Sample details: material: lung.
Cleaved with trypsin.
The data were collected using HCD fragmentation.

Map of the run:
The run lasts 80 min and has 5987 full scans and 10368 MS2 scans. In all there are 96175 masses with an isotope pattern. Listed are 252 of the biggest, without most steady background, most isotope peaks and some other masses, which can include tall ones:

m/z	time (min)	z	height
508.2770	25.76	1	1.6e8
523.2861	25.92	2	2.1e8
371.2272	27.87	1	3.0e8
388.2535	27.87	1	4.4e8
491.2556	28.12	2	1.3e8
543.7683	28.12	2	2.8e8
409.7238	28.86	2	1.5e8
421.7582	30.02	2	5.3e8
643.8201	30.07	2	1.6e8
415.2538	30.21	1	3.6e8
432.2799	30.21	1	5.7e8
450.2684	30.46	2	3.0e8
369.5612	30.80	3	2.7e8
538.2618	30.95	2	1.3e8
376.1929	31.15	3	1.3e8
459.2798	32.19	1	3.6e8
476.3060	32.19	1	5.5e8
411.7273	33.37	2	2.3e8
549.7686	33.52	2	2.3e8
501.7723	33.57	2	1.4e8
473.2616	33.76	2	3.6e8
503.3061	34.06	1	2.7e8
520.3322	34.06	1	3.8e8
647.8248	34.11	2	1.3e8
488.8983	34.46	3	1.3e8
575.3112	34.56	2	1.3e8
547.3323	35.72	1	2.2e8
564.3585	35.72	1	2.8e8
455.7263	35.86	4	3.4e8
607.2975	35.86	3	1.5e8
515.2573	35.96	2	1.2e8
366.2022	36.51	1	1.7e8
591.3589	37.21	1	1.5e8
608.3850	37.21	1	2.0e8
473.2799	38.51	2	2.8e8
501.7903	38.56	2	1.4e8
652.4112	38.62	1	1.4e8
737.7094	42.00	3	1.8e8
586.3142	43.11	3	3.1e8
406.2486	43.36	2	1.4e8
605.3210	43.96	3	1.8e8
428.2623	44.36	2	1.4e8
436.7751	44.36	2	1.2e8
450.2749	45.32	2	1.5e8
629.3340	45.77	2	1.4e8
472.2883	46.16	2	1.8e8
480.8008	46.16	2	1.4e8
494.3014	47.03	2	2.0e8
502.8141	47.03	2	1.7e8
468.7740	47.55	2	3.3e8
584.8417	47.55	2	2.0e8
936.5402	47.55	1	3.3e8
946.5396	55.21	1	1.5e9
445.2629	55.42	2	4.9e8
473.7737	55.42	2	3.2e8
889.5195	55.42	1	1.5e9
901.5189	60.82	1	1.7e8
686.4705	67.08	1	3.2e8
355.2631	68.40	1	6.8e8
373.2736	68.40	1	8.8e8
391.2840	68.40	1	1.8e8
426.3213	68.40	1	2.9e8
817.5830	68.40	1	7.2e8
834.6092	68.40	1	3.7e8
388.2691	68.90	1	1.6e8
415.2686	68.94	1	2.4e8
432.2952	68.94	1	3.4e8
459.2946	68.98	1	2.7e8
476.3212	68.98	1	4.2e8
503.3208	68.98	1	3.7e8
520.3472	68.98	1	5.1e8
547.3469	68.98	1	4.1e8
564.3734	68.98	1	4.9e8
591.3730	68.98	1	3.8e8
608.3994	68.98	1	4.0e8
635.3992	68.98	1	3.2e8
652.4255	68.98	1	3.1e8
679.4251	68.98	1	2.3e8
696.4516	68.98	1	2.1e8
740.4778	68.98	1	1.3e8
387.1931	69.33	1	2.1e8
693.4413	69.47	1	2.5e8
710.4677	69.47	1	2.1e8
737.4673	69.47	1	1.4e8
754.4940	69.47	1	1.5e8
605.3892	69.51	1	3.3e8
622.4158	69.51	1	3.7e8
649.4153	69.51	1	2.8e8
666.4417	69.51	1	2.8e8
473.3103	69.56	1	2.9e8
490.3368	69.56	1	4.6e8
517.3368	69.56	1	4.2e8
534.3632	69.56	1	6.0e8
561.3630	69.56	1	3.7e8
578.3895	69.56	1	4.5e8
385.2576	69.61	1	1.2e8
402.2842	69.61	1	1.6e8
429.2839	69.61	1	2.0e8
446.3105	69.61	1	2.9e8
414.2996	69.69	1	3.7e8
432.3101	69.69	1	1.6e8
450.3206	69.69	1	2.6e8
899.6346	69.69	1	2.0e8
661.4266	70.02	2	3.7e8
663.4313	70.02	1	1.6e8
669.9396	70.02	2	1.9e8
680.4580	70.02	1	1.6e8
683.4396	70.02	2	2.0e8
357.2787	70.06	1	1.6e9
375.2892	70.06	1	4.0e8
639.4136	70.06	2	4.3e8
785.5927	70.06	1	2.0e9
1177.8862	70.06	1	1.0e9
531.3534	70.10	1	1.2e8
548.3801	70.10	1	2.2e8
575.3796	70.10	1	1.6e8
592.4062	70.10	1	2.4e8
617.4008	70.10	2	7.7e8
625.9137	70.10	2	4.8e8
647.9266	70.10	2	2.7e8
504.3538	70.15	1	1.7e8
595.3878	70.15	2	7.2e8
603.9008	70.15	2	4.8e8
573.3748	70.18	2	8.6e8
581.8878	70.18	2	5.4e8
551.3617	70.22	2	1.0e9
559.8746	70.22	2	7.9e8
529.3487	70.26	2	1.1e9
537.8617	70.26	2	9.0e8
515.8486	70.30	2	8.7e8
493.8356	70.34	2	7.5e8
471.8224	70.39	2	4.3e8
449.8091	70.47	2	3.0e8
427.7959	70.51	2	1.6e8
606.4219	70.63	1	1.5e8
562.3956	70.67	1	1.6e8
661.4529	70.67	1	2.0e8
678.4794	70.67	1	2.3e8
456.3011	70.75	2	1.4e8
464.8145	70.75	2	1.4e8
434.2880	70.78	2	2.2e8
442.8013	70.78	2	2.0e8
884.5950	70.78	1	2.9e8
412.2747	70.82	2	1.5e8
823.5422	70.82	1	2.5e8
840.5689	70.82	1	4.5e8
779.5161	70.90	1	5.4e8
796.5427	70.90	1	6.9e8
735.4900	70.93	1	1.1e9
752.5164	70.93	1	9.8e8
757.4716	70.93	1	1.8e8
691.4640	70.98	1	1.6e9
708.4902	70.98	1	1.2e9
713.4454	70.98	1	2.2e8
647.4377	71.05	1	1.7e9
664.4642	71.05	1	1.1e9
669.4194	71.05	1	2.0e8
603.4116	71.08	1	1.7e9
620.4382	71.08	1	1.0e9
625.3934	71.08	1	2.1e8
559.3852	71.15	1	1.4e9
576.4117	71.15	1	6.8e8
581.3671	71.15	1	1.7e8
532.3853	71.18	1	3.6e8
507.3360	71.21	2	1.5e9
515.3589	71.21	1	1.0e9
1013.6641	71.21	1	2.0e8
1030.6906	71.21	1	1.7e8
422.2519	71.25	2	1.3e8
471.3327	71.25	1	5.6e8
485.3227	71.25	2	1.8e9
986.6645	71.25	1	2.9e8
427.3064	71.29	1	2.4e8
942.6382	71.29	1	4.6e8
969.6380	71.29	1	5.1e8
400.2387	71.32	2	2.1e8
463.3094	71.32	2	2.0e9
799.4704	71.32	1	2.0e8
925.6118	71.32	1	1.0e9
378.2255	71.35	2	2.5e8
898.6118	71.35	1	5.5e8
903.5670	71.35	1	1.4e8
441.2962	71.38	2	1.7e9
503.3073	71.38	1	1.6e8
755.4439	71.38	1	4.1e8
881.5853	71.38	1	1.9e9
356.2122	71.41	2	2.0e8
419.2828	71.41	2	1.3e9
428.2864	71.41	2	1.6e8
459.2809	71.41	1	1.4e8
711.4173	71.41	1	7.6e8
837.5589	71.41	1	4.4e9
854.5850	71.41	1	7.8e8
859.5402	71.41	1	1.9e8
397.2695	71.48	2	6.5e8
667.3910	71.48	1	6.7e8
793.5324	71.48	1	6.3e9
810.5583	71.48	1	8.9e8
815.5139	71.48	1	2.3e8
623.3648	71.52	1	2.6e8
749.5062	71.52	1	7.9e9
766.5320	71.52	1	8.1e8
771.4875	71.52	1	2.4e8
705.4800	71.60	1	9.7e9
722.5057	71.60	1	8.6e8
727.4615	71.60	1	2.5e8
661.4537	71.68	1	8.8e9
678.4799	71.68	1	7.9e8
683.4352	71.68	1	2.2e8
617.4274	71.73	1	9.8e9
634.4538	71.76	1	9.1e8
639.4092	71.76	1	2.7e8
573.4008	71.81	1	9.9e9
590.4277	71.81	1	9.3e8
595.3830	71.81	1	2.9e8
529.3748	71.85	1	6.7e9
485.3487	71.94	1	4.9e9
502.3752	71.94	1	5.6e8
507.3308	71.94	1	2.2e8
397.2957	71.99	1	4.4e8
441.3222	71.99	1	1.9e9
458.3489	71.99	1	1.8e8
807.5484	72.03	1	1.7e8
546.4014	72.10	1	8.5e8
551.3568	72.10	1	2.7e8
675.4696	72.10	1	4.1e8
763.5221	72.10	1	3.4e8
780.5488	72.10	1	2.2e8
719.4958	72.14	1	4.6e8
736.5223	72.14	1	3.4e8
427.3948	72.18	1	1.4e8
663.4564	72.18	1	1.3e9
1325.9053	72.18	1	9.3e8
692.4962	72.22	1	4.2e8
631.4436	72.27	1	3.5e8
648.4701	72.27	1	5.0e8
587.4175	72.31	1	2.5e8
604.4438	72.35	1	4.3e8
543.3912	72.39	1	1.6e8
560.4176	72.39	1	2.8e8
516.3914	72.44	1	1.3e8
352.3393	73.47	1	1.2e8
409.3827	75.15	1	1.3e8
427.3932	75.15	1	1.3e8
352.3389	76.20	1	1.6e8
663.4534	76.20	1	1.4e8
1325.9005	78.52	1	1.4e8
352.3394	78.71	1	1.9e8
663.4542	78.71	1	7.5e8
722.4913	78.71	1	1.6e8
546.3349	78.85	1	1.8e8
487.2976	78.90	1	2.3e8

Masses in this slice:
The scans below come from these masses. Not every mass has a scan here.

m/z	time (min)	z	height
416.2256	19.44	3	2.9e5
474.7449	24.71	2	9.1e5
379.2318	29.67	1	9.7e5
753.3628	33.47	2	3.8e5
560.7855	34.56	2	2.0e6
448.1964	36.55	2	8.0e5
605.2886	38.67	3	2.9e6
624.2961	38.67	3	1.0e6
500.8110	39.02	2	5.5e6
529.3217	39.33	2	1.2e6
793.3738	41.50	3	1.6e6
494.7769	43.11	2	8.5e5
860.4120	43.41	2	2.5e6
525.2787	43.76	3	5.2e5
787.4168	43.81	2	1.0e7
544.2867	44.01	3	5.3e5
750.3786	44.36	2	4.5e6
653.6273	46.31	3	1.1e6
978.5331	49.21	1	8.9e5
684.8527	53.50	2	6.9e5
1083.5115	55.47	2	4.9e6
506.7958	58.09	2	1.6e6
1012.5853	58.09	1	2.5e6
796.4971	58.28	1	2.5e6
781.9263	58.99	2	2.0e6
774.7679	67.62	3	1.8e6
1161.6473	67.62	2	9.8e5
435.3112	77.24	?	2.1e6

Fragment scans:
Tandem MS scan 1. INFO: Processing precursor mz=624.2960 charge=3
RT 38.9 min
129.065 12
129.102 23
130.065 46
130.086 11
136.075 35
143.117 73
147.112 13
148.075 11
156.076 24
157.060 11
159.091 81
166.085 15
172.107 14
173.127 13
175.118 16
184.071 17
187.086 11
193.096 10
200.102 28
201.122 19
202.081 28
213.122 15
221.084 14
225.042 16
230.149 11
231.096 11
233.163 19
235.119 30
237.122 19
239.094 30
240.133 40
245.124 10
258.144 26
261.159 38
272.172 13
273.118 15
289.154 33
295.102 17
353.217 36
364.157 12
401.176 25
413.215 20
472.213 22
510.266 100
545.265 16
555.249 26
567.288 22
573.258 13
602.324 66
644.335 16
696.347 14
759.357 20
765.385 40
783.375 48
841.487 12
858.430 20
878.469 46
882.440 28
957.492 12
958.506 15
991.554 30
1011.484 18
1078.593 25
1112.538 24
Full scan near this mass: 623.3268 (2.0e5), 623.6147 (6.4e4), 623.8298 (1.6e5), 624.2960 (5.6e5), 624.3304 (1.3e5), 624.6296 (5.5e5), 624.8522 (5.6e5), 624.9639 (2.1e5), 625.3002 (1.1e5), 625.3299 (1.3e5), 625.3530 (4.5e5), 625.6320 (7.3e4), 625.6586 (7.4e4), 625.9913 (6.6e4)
ID: [+57.0215]-SGAQATWTEVSWPHEK
Confidence: moderate
Fragment assignments:
ion	m/z
y1-H2O	129.102
y1-NH3	130.086
y1	147.112
imm W	159.091
b2-H2O	184.071
b2	202.081
a3	245.124
y2-H2O	258.144
b3	273.118
internal PHE	364.157
b4	401.176
y3	413.215
b5	472.213
y4	510.266
a6	545.265
b6-H2O	555.249
b6	573.258
y5	696.347
y6	783.375
y7	882.440
y8	1011.484
y9	1112.538

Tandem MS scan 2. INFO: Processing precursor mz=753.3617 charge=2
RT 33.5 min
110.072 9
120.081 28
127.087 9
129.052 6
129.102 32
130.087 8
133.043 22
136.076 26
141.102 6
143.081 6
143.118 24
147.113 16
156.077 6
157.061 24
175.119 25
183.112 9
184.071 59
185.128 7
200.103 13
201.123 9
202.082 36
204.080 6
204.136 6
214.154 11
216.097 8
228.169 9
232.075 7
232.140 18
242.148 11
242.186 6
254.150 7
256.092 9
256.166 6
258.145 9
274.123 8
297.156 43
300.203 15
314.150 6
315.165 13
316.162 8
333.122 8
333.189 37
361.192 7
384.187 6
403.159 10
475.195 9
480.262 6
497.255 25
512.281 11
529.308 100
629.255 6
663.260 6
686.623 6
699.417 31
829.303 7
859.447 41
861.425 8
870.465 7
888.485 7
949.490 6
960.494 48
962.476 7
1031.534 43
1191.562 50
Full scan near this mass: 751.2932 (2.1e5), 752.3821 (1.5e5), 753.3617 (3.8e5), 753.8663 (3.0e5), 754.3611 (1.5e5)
ID: [+57.0215]-GSLC[+57.0215]ATC[+57.0215]GLPVTGR
Confidence: moderate
Fragment assignments:
ion	m/z
imm C(cam)	133.043
y1	175.119
internal SL-H2O	183.112
b2-H2O	184.071
internal SL	201.123
b2	202.082
internal C[+57.0215]A-CO	204.080
internal C[+57.0215]A	232.075
y2	232.140
internal VTG	258.145
internal LC[+57.0215]	274.123
b3-H2O	297.156
b3	315.165
y3-NH3	316.162
internal C[+57.0215]AT	333.122
y3	333.189
b4	475.195
y5-NH3	512.281
y5	529.308
y7	699.417
y8	859.447
y9	960.494
y10	1031.534
y11	1191.562

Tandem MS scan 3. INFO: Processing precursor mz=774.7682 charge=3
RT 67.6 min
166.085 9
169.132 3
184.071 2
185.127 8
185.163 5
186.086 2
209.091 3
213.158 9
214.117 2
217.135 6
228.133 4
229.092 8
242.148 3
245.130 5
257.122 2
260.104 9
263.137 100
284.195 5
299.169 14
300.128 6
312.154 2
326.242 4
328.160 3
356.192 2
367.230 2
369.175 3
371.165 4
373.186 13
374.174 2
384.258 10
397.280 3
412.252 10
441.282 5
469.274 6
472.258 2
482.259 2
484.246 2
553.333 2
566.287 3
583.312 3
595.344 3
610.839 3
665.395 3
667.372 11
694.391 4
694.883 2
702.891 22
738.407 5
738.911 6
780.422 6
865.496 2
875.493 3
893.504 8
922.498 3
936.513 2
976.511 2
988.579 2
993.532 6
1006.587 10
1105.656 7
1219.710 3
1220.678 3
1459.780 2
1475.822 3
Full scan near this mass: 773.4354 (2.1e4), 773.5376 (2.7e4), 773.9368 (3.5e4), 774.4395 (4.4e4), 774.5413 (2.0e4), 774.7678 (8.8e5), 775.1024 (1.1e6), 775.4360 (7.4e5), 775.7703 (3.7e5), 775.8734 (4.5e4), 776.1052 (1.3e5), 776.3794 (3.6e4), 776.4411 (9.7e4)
ID: ALGGIGPVDLLVNNAALVIMQPF
Confidence: very strong
Fragment assignments:
ion	m/z
y1	166.085
b2	185.127
internal LV-CO	185.163
internal NA	186.086
internal LV	213.158
internal VN	214.117
internal IM-CO	217.135
internal LGG	228.133
internal NN	229.092
b3	242.148
internal IM	245.130
internal NAA	257.122
internal MQ	260.104
y2	263.137
internal ALV	284.195
b4	299.169
internal NNA	300.128
internal PVD	312.154
internal LLV	326.242
internal VNN	328.160
internal IGPV	367.230
internal GPVD	369.175
internal NNAA	371.165
y3-H2O	373.186
a5	384.258
internal ALVI	397.280
b5	412.252
a6	441.282
b6	469.274
internal VIMQ	472.258
b8	665.395
b9	780.422
b10-H2O	875.493
b10	893.504
b11-H2O	988.579
b11	1006.587
b12	1105.656
b16	1475.822

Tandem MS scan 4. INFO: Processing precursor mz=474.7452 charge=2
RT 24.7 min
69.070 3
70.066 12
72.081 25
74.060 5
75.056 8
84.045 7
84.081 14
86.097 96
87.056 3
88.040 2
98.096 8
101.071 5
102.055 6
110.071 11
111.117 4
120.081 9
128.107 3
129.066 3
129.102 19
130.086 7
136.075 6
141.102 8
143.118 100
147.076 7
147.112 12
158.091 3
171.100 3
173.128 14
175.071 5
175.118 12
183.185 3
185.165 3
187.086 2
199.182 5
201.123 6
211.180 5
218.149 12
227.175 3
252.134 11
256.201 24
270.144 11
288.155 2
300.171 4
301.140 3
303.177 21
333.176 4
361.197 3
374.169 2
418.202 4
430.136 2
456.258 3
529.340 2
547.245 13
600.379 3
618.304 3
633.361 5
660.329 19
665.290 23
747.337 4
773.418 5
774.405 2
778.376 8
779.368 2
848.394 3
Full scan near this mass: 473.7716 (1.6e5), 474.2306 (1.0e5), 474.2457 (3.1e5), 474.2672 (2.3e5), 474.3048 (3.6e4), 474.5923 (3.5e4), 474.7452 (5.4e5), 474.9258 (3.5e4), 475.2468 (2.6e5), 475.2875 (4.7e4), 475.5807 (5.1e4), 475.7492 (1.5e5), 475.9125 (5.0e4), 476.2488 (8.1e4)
ID: [+57.0215]-IIGGSMDAK
Confidence: moderate
Fragment assignments:
ion	m/z
imm K-NH3	84.081
imm L/I	86.097
imm D	88.040
y1-H2O	129.102
y1-NH3	130.086
a1	143.118
y1	147.112
y2-NH3	201.123
y2	218.149
a2	256.201
y3	333.176
y7	665.290
y8	778.376

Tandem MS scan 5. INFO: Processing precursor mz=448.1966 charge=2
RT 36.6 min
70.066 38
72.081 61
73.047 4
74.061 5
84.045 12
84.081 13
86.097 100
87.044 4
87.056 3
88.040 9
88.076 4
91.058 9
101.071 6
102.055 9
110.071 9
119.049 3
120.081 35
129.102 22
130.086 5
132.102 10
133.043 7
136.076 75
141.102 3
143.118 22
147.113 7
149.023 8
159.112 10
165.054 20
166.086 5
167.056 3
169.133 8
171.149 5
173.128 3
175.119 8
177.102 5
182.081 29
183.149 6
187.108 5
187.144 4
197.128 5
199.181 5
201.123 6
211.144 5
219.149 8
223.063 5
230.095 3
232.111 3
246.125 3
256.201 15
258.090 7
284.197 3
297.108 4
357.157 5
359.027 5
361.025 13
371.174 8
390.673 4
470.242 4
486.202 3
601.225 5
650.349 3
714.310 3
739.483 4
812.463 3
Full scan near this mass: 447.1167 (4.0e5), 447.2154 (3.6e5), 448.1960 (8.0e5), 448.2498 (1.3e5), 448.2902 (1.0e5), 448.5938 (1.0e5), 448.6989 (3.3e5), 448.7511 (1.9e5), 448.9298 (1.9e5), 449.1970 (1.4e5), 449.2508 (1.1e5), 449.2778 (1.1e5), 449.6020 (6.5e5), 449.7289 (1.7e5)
ID: LPC[+57.0215]VEDY
Confidence: weak
Fragment assignments:
ion	m/z
imm P	70.066
imm V	72.081
imm E-H2O	84.045
imm L/I	86.097
imm D	88.040
imm E	102.055
imm C(cam)	133.043
imm Y	136.076
y1	182.081
a2	183.149
b2	211.144
internal PC[+57.0215]-CO	230.095
internal PC[+57.0215]	258.090
y2	297.108
internal PC[+57.0215]V	357.157
b3	371.174
b4	470.242
internal PC[+57.0215]VE	486.202
internal PC[+57.0215]VED	601.225
b6	714.310

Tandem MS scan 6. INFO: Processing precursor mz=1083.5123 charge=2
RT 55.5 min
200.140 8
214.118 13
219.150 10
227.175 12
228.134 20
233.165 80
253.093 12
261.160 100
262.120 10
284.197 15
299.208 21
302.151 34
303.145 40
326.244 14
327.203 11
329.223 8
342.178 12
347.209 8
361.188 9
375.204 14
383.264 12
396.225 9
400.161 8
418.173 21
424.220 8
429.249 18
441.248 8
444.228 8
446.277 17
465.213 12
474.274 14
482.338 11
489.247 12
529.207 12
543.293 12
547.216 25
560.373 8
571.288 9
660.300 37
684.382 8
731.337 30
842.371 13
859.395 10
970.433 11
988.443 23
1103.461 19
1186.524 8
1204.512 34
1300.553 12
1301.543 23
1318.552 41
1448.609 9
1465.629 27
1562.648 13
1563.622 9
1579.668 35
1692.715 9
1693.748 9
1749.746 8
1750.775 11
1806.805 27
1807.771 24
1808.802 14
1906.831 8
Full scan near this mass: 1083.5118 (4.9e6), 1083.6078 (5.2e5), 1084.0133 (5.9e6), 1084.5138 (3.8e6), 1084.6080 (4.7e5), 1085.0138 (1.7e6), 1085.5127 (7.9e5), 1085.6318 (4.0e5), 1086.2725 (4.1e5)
ID: LFVGGLNFNTDEQALEDHF
Confidence: very strong
Fragment assignments:
ion	m/z
internal LN-CO	200.140
internal VGG	214.118
internal LN	228.134
a2	233.165
internal DH	253.093
b2	261.160
internal NF	262.120
y2	303.145
internal VGGL	327.203
internal GGLN	342.178
internal FVGG	361.188
internal LNF	375.204
y3-H2O	400.161
y3	418.173
a5	446.277
b5	474.274
internal LNFN	489.247
y4-H2O	529.207
y4	547.216
y5	660.300
y6	731.337
y7-NH3	842.371
y7	859.395
y8-H2O	970.433
y8	988.443
y9	1103.461
y10	1204.512
y11-H2O	1300.553
y11-NH3	1301.543
y11	1318.552
y12-NH3	1448.609
y12	1465.629
y13-NH3	1562.648
y13	1579.668
y16	1806.805

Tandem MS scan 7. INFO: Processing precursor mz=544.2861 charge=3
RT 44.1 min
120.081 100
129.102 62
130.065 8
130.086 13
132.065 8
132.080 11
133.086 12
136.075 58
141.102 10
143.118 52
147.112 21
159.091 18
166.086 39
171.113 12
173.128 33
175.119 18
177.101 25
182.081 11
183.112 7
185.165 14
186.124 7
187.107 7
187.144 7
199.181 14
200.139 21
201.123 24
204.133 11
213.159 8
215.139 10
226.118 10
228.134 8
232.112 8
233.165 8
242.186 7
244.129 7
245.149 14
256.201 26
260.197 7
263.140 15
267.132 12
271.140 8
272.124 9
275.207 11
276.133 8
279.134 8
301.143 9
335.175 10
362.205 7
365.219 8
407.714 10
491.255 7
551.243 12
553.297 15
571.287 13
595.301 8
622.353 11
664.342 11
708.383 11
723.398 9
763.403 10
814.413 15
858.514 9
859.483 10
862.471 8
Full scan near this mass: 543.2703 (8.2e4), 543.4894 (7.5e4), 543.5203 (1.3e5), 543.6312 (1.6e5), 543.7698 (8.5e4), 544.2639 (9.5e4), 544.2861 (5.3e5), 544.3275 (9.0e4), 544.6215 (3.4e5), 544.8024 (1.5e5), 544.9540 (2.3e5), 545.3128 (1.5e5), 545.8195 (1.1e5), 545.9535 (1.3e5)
ID: [+57.0215]-VNSVNPTVVLTDMGK
Confidence: moderate
Fragment assignments:
ion	m/z
a1	129.102
y1-NH3	130.086
y1	147.112
y2-H2O	186.124
y2-NH3	187.107
y2	204.133
b2	271.140
y5++	276.133
y3	335.175
y5	551.243
b5	571.287
y6	664.342
y7	763.403
y8	862.471

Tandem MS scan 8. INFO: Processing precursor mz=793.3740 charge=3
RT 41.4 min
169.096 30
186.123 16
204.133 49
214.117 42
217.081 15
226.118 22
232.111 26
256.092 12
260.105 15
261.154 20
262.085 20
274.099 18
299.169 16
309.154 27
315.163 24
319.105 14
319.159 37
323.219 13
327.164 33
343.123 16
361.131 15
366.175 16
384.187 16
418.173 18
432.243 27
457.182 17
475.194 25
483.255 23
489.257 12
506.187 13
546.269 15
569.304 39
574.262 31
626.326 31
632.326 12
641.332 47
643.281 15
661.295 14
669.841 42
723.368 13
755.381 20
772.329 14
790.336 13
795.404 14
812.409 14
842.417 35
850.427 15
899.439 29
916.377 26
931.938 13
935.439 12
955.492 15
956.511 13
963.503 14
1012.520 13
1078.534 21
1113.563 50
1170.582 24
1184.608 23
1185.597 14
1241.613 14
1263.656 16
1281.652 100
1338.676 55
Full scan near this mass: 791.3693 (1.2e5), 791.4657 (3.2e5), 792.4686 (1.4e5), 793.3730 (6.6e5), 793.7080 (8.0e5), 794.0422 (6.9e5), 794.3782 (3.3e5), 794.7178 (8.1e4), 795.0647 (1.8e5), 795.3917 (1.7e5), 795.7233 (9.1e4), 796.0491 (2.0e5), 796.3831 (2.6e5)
ID: [+57.0215]-VGTC[+57.0215]VSEGSYPAGTLSWHLDGK
Confidence: moderate
Fragment assignments:
ion	m/z
internal PA	169.096
a2	186.123
y2	204.133
b2	214.117
internal SE	217.081
internal PAG	226.118
internal C[+57.0215]V-CO	232.111
internal SEG-H2O	256.092
internal C[+57.0215]V	260.105
internal TC[+57.0215]	262.085
internal SEG	274.099
b3	315.163
internal GTC[+57.0215]	319.105
y3	319.159
internal PAGT	327.164
internal SEGS	361.131
internal HLD	366.175
internal GTC[+57.0215]V	418.173
y4	432.243
b4-H2O	457.182
b4	475.194
a5	546.269
y5	569.304
b5	574.262
y12-H2O++	632.326
y12++	641.332
b6-H2O	643.281
b6	661.295
y6	755.381
b7-H2O	772.329
b7	790.336
y7	842.417
b9-H2O	916.377
y8	955.492
y10	1113.563
y11	1184.608
y12	1281.652

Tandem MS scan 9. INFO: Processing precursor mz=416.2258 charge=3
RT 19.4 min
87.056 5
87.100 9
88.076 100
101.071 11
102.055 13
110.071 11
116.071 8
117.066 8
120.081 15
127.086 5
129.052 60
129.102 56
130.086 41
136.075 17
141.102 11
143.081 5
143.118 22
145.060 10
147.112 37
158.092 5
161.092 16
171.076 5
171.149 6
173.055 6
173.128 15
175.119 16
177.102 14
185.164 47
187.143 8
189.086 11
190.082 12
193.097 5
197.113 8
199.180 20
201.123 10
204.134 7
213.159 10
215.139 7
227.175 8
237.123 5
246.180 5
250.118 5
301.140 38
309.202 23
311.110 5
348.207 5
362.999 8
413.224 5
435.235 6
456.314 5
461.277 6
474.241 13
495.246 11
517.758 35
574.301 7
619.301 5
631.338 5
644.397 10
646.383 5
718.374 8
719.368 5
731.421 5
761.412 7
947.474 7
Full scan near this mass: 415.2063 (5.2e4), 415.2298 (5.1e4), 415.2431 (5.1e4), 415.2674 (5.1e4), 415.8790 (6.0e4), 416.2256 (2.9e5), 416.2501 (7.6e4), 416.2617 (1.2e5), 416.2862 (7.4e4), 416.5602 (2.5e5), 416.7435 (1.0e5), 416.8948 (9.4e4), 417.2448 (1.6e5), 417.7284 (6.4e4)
ID: VLSGEDK[+57.0215]SNIK
Confidence: weak
Lower-ranked matches: VLSGED[+57.0215]KSNIK (very weak)
Localization is not certain.
Fragment assignments for the leading candidate:
ion	m/z
imm N	87.056
imm E	102.055
y1-H2O	129.102
y1-NH3	130.086
y1	147.112
a2	185.164
b2	213.159
y8++	474.241
y9++	517.758
y10++	574.301
y5	646.383
y6	761.412
y8	947.474

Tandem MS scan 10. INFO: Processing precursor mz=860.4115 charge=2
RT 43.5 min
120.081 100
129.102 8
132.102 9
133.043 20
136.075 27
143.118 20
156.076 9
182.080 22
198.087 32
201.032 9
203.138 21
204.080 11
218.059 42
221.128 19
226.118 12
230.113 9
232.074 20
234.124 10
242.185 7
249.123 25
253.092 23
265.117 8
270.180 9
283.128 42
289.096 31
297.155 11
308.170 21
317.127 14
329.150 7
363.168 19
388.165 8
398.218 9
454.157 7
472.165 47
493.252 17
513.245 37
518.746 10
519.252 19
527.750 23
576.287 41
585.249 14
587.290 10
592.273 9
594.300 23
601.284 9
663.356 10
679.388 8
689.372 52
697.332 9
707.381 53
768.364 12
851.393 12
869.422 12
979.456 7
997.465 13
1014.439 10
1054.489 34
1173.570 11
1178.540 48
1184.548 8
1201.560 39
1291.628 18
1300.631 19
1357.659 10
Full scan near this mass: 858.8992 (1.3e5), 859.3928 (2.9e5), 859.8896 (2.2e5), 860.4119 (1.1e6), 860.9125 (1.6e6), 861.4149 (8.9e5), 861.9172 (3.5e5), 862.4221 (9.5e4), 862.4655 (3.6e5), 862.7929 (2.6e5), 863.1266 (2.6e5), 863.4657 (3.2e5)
ID: FLHDPSATQGFVGC[+57.0215]AL
Confidence: very strong
Fragment assignments:
ion	m/z
imm F	120.081
y1	132.102
imm C(cam)	133.043
y2	203.138
internal GC[+57.0215]A	289.096
internal VGC[+57.0215]	317.127
y3	363.168
internal VGC[+57.0215]A	388.165
b3	398.218
b4	513.245
b10-H2O++	518.746
y5	519.252
b10++	527.750
b11-H2O++	592.273
b11++	601.284
b6	697.332
b7	768.364
b8	869.422
b9-H2O	979.456
b9	997.465
b10	1054.489
a11	1173.570
b11-NH3	1184.548
b11	1201.560
b12	1300.631
b13	1357.659

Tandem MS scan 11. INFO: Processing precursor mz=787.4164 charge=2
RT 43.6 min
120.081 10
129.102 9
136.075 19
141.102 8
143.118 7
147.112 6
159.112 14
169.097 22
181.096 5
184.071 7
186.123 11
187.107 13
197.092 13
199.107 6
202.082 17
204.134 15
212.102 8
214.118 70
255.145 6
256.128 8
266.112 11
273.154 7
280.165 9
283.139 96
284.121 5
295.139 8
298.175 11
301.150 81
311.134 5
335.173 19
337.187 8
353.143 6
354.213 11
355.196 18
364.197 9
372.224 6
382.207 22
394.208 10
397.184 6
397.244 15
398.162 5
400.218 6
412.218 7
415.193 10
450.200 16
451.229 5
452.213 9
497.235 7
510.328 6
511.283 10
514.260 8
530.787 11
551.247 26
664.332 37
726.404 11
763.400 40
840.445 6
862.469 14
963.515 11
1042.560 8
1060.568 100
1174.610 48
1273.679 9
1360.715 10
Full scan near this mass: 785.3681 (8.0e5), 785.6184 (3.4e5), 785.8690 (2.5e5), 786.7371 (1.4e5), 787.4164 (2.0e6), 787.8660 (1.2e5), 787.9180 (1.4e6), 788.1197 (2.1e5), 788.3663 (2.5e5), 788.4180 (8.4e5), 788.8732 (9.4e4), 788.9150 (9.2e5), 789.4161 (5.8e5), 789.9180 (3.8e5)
ID: VNSVNPTVVLTDMGK
Confidence: very strong
Fragment assignments:
ion	m/z
y1-H2O	129.102
y1	147.112
internal PT-H2O	181.096
internal NS-H2O	184.071
a2	186.123
y2-NH3	187.107
b2-NH3	197.092
internal PT	199.107
internal NS	202.082
y2	204.134
internal NP	212.102
b2	214.118
a3	273.154
internal PTV-H2O	280.165
b3-H2O	283.139
b3-NH3	284.121
internal PTV	298.175
b3	301.150
y3	335.173
a4	372.224
y7++	382.207
internal PTVV	397.244
b4	400.218
internal VNPT	412.218
internal NSVN	415.193
y4	450.200
b5-NH3	497.235
internal PTVVL	510.328
b5	514.260
y10++	530.787
y5	551.247
y6	664.332
y7	763.400
y8	862.469
y9	963.515
y10-H2O	1042.560
y10	1060.568
y11	1174.610
y12	1273.679
y13	1360.715

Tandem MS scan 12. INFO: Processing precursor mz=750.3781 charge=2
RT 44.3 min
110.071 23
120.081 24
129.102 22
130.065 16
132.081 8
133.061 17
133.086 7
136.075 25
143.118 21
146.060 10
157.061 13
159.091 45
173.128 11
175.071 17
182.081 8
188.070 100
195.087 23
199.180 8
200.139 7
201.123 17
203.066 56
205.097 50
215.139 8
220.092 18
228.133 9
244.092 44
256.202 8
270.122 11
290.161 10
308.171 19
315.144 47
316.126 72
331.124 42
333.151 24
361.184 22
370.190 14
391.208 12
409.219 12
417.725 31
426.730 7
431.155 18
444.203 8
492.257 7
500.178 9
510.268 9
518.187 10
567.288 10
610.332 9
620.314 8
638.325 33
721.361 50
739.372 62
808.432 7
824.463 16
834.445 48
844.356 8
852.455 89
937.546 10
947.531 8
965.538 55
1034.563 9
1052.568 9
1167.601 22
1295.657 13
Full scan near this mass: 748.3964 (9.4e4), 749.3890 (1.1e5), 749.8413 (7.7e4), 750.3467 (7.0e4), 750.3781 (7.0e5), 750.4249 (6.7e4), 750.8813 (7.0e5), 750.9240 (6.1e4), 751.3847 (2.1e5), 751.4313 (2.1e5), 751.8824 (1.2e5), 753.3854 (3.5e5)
ID: HGLTTGATLISDQW
Confidence: very strong
Fragment assignments:
ion	m/z
imm H	110.071
imm W	159.091
internal IS-CO	173.128
internal SD-CO	175.071
b2	195.087
internal IS	201.123
internal SD	203.066
y1	205.097
internal LT	215.139
internal DQ	244.092
b3-H2O	290.161
b3	308.171
y2-H2O	315.144
y2-NH3	316.126
internal SDQ	331.124
y2	333.151
b8-H2O++	361.184
b8++	370.190
b4-H2O	391.208
b4	409.219
b9-H2O++	417.725
b9++	426.730
y3-NH3	431.155
b5-H2O	492.257
b5	510.268
y4-NH3	518.187
b6	567.288
a7	610.332
b7-H2O	620.314
b7	638.325
b8-H2O	721.361
b8	739.372
a9	824.463
b9-H2O	834.445
b9	852.455
a10	937.546
b10-H2O	947.531
b10	965.538
b11-H2O	1034.563
b11	1052.568
b12	1167.601
b13	1295.657

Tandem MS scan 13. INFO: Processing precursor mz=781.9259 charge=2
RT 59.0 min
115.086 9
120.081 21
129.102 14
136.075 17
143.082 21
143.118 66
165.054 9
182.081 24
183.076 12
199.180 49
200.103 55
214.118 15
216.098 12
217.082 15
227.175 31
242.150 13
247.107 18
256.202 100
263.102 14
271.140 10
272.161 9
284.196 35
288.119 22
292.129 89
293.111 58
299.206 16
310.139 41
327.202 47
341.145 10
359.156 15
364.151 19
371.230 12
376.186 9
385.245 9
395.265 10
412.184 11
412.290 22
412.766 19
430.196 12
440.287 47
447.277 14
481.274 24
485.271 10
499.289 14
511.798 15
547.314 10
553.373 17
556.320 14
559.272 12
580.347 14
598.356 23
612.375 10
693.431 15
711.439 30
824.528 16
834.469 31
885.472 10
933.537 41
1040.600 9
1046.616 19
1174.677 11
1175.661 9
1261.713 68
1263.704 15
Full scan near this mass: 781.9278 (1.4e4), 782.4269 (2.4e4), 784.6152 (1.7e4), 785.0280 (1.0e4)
ID: ILGGVISAISEAAAQY
Confidence: very strong
Fragment assignments:
ion	m/z
imm Y	136.075
y1	182.081
a2	199.180
internal GGV	214.118
b2	227.175
a3	256.202
internal AAQ	271.140
internal ISA	272.161
b3	284.196
internal SEA	288.119
y2-H2O	292.129
y2-NH3	293.111
y2	310.139
internal LGGV	327.202
internal SEAA	359.156
y3-NH3	364.151
internal VISA	371.230
internal ISAI	385.245
a5	412.290
b5	440.287
b6	553.373
b8-H2O	693.431
b8	711.439
b9	824.528
b11	1040.600

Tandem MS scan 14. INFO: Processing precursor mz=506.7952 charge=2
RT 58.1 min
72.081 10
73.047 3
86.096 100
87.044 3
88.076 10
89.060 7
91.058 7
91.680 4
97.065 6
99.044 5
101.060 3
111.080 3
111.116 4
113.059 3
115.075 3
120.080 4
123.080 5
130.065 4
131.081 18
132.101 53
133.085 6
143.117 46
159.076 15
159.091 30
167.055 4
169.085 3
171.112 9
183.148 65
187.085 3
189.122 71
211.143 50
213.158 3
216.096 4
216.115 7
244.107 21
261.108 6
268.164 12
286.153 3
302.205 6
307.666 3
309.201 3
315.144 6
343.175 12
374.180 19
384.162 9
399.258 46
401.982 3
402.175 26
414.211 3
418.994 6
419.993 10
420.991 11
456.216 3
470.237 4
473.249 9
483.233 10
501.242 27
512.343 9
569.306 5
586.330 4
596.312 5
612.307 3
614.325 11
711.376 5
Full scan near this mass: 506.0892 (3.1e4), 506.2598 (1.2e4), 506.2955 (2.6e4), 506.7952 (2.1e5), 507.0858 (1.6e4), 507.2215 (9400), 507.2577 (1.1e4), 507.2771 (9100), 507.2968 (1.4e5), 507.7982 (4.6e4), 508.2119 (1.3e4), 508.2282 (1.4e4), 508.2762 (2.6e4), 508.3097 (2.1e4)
ID: SAGWVIPIGL
Confidence: very strong
Fragment assignments:
ion	m/z
imm V	72.081
imm L/I	86.096
a2	131.081
y1	132.101
b2	159.076
imm W	159.091
y2-H2O	171.112
internal IP-CO	183.148
y2	189.122
internal IP	211.143
internal VI	213.158
b3	216.096
internal GW	244.107
internal PIG	268.164
internal WV	286.153
y3	302.205
internal AGW	315.144
internal GWV	343.175
a4	374.180
b4-H2O	384.162
y4	399.258
b4	402.175
internal AGWV	414.211
a5	473.249
b5-H2O	483.233
b5	501.242
y5	512.343
a6	586.330
b6-H2O	596.312
b6	614.325
b7	711.376

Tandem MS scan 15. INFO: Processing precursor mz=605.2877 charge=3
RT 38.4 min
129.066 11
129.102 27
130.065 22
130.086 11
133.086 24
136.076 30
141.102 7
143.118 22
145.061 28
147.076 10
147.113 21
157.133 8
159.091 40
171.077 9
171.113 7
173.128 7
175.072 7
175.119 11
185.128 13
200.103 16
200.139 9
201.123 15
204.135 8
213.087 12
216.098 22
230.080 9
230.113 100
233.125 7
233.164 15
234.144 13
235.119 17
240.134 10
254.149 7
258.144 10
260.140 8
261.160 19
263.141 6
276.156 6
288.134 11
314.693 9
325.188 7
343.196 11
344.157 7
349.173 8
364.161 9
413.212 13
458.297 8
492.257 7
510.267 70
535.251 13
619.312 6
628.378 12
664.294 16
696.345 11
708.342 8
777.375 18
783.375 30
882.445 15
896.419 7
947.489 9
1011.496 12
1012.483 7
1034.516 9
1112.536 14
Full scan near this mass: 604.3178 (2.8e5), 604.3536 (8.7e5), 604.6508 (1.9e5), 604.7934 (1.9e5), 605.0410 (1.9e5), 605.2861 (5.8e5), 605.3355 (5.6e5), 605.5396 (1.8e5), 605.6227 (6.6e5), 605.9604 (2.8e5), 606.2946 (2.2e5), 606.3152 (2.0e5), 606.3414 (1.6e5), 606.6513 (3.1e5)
ID: SGAQATWTEVSWPHEK
Confidence: very strong
Fragment assignments:
ion	m/z
y1-H2O	129.102
y1-NH3	130.086
b2	145.061
y1	147.113
imm W	159.091
b3	216.098
y2-H2O	258.144
y2	276.156
b4	344.157
internal PHE	364.161
y3	413.212
y4-H2O	492.257
y4	510.267
y5	696.345
y6	783.375
y7	882.445
y8	1011.496
y9	1112.536

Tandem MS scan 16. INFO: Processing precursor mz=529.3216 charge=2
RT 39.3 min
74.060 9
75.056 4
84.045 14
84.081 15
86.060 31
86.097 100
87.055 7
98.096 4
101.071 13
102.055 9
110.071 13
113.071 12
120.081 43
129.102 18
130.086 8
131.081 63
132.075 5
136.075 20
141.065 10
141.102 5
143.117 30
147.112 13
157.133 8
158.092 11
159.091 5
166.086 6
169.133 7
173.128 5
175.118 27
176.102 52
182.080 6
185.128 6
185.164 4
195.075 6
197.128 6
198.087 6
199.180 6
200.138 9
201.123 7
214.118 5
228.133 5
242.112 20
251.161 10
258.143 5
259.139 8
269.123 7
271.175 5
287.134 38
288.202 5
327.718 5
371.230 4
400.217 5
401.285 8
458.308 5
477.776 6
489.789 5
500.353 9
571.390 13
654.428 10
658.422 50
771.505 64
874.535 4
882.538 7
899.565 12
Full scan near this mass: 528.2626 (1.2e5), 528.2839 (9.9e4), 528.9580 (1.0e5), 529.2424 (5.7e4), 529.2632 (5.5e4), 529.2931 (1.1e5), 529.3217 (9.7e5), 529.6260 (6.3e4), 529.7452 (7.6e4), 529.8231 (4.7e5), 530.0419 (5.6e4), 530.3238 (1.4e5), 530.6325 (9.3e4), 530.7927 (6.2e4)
ID: [+57.0215]-TQLSAVLLR
Confidence: strong
Fragment assignments:
ion	m/z
imm T	74.060
imm Q-NH3	84.045
imm L/I	86.097
imm Q	101.071
a1	131.081
y1-NH3	158.092
internal LS-CO	173.128
y1	175.118
internal LS	201.123
internal SAV	258.143
a2	259.139
b2-H2O	269.123
y2-NH3	271.175
b2	287.134
y2	288.202
internal LSAV	371.230
b3	400.217
y3	401.285
y4	500.353
y5	571.390
y6	658.422
y7	771.505
y8-NH3	882.538
y8	899.565

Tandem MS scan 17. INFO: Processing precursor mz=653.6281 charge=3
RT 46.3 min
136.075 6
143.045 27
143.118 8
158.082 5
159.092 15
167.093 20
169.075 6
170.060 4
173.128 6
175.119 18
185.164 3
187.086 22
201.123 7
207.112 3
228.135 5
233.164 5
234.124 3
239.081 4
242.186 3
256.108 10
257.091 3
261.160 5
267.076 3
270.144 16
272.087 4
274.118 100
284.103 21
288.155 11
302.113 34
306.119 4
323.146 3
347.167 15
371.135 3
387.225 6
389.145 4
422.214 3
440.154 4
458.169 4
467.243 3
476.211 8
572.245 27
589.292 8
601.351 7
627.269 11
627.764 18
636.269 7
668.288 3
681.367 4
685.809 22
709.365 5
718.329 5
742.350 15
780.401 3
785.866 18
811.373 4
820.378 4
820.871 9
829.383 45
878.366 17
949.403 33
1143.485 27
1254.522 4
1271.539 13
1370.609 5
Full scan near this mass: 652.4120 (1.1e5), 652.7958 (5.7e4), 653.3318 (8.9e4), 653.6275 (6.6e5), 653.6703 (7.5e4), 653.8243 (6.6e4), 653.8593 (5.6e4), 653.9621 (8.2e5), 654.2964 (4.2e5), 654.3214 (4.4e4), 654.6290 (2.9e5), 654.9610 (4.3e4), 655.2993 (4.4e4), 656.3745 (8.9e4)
ID: VTEMLEYPDYELD[+57.0215]ER
Confidence: very weak
Lower-ranked matches: VTEMLEYPDYELDE[+57.0215]R (very weak)
Localization is not certain.
Fragment assignments for the leading candidate:
ion	m/z
imm Y	136.075
a2	173.128
y1	175.119
b2	201.123
y3	476.211
y4	589.292
y5	718.329

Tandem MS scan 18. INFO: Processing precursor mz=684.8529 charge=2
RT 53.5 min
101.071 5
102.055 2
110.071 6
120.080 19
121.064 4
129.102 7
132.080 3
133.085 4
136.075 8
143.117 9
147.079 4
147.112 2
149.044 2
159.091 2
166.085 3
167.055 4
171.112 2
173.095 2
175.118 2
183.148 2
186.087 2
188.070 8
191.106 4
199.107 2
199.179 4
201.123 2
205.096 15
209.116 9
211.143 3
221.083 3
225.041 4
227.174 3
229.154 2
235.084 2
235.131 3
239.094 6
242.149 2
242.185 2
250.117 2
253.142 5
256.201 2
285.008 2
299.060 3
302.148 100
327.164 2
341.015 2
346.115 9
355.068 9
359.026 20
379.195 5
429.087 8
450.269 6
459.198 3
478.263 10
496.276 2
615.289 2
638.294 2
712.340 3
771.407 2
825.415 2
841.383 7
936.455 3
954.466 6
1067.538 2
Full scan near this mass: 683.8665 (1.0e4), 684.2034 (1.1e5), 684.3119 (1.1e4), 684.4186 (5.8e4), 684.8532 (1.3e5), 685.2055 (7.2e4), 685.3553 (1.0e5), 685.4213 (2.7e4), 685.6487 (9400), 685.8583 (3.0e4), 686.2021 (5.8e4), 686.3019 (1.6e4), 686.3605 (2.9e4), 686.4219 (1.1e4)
ID: EPIGVC[+57.0215]GQIIPW
Confidence: strong
Fragment assignments:
ion	m/z
imm Q	101.071
a1	102.055
internal IG-CO	143.117
imm W	159.091
internal IG	171.112
internal PI-CO	183.148
internal GQ	186.087
a2	199.107
internal II-CO	199.179
y1	205.096
internal PI	211.143
internal II	227.174
internal QI	242.149
y2	302.148
internal C[+57.0215]GQ	346.115
b4-H2O	379.195
internal C[+57.0215]GQI	459.198
b5-H2O	478.263
b5	496.276
b6-H2O	638.294
b8	841.383
b9-H2O	936.455
b9	954.466

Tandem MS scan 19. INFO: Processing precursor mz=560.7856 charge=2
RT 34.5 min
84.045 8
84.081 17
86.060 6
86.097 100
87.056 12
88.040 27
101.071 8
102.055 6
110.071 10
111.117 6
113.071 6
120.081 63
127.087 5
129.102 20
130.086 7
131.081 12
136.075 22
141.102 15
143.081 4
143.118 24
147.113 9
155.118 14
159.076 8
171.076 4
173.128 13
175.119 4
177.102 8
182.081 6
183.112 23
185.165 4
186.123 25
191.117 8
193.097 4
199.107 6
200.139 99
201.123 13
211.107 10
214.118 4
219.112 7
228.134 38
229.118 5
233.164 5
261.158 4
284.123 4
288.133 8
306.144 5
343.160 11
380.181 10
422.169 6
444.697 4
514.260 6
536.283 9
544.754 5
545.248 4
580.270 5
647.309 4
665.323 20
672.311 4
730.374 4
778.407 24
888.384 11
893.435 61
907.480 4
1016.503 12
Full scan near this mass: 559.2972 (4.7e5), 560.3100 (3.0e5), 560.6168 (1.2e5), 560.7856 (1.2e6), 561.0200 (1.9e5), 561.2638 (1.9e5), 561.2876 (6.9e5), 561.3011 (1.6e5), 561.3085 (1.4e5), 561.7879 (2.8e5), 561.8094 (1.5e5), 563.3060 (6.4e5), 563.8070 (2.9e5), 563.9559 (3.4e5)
ID: NLDIERPTY
Confidence: very strong
Fragment assignments:
ion	m/z
imm E-H2O	84.045
imm L/I	86.097
a1	87.056
imm D	88.040
imm E	102.055
imm Y	136.075
y1	182.081
internal PT	199.107
a2	200.139
internal LD-CO	201.123
b2-NH3	211.107
b2	228.134
internal LD	229.118
b3	343.160
y3	380.181
internal DIER	514.260
y4	536.283
y5-H2O	647.309
y5	665.323
y6	778.407
y7	893.435

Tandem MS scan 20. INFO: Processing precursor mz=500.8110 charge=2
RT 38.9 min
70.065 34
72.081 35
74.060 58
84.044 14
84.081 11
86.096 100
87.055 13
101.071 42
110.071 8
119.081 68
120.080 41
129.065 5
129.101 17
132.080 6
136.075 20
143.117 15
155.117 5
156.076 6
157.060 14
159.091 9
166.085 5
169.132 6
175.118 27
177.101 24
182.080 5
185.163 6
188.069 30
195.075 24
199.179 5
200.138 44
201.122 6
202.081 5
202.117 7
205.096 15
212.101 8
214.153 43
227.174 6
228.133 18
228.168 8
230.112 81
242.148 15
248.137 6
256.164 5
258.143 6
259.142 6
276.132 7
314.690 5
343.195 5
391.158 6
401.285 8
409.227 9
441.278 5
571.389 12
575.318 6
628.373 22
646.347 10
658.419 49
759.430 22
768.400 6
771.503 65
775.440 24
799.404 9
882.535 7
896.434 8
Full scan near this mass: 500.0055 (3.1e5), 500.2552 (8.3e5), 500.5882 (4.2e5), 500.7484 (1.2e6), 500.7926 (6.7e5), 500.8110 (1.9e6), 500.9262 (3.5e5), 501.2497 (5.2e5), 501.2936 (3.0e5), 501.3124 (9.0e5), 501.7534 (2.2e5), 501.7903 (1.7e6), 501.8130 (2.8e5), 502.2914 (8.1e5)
Relative to scan 16, the neutral mass is about 57.02 Da lighter. The peaks in common include that scan's y1, y3, y5, y6 and y7. Shifted by that mass: scan 16's b2 to 230.112, b3 to 343.195.
ID: TQLSAVLLR
Confidence: strong
Fragment assignments:
ion	m/z
imm V	72.081
a1	74.060
imm Q-NH3	84.044
imm L/I	86.096
imm Q	101.071
y1	175.118
a2	202.117
b2-H2O	212.101
b2	230.112
internal SAV	258.143
b3	343.195
y3	401.285
y8-H2O++	441.278
y5	571.389
y6	658.419
y7	771.503
y8-NH3	882.535

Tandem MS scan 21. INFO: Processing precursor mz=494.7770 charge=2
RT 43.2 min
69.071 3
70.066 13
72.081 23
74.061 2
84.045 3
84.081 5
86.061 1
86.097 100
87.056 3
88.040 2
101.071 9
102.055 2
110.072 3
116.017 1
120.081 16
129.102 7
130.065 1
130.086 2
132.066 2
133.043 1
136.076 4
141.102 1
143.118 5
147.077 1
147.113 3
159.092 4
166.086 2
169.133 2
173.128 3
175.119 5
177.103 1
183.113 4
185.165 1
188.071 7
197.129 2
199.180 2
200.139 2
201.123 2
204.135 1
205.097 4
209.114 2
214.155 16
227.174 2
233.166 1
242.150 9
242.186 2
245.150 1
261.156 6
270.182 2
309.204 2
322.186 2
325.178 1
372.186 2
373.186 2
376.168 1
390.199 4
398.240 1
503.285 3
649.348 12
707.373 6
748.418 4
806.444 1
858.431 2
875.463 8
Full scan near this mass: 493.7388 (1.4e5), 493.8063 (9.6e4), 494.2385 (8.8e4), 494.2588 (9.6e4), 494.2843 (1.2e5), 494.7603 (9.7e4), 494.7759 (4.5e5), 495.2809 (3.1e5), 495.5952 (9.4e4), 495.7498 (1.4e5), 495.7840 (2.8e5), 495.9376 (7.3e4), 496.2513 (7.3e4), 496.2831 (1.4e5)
ID: LFPQLE[+57.0215]GK
Confidence: moderate
Fragment assignments:
ion	m/z
imm P	70.066
imm Q-NH3	84.045
imm K-NH3	84.081
imm L/I	86.097
imm Q	101.071
imm F	120.081
y1-H2O	129.102
y1-NH3	130.086
y1	147.113
y2	204.135
internal QL-CO	214.155
a2	233.166
internal QL	242.150
y3-H2O	372.186
internal FPQ	373.186
y3	390.199
y4	503.285
y7-NH3	858.431
y7	875.463

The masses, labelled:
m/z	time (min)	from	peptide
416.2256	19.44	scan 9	VLSGEDK[+57.0215]SNIK (uncertain)
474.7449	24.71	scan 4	[+57.0215]-IIGGSMDAK (uncertain)
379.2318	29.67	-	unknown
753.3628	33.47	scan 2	[+57.0215]-GSLC[+57.0215]ATC[+57.0215]GLPVTGR (uncertain)
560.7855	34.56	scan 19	NLDIERPTY
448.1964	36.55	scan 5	LPC[+57.0215]VEDY (uncertain)
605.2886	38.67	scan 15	SGAQATWTEVSWPHEK
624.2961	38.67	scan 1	[+57.0215]-SGAQATWTEVSWPHEK (uncertain)
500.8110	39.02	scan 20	TQLSAVLLR
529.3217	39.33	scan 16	[+57.0215]-TQLSAVLLR
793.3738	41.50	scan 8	[+57.0215]-VGTC[+57.0215]VSEGSYPAGTLSWHLDGK (uncertain)
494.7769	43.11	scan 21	LFPQLE[+57.0215]GK (uncertain)
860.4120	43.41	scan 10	FLHDPSATQGFVGC[+57.0215]AL
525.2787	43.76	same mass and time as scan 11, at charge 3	VNSVNPTVVLTDMGK
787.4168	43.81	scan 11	VNSVNPTVVLTDMGK
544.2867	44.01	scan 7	[+57.0215]-VNSVNPTVVLTDMGK (uncertain)
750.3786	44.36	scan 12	HGLTTGATLISDQW
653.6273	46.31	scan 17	VTEMLEYPDYELD[+57.0215]ER (only a guess)
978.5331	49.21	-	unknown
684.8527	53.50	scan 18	EPIGVC[+57.0215]GQIIPW
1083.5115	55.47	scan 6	LFVGGLNFNTDEQALEDHF
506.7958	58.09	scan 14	SAGWVIPIGL
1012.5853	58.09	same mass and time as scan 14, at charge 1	SAGWVIPIGL
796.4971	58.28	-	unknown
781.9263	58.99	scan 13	ILGGVISAISEAAAQY
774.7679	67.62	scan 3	ALGGIGPVDLLVNNAALVIMQPF
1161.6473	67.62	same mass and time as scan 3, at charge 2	ALGGIGPVDLLVNNAALVIMQPF
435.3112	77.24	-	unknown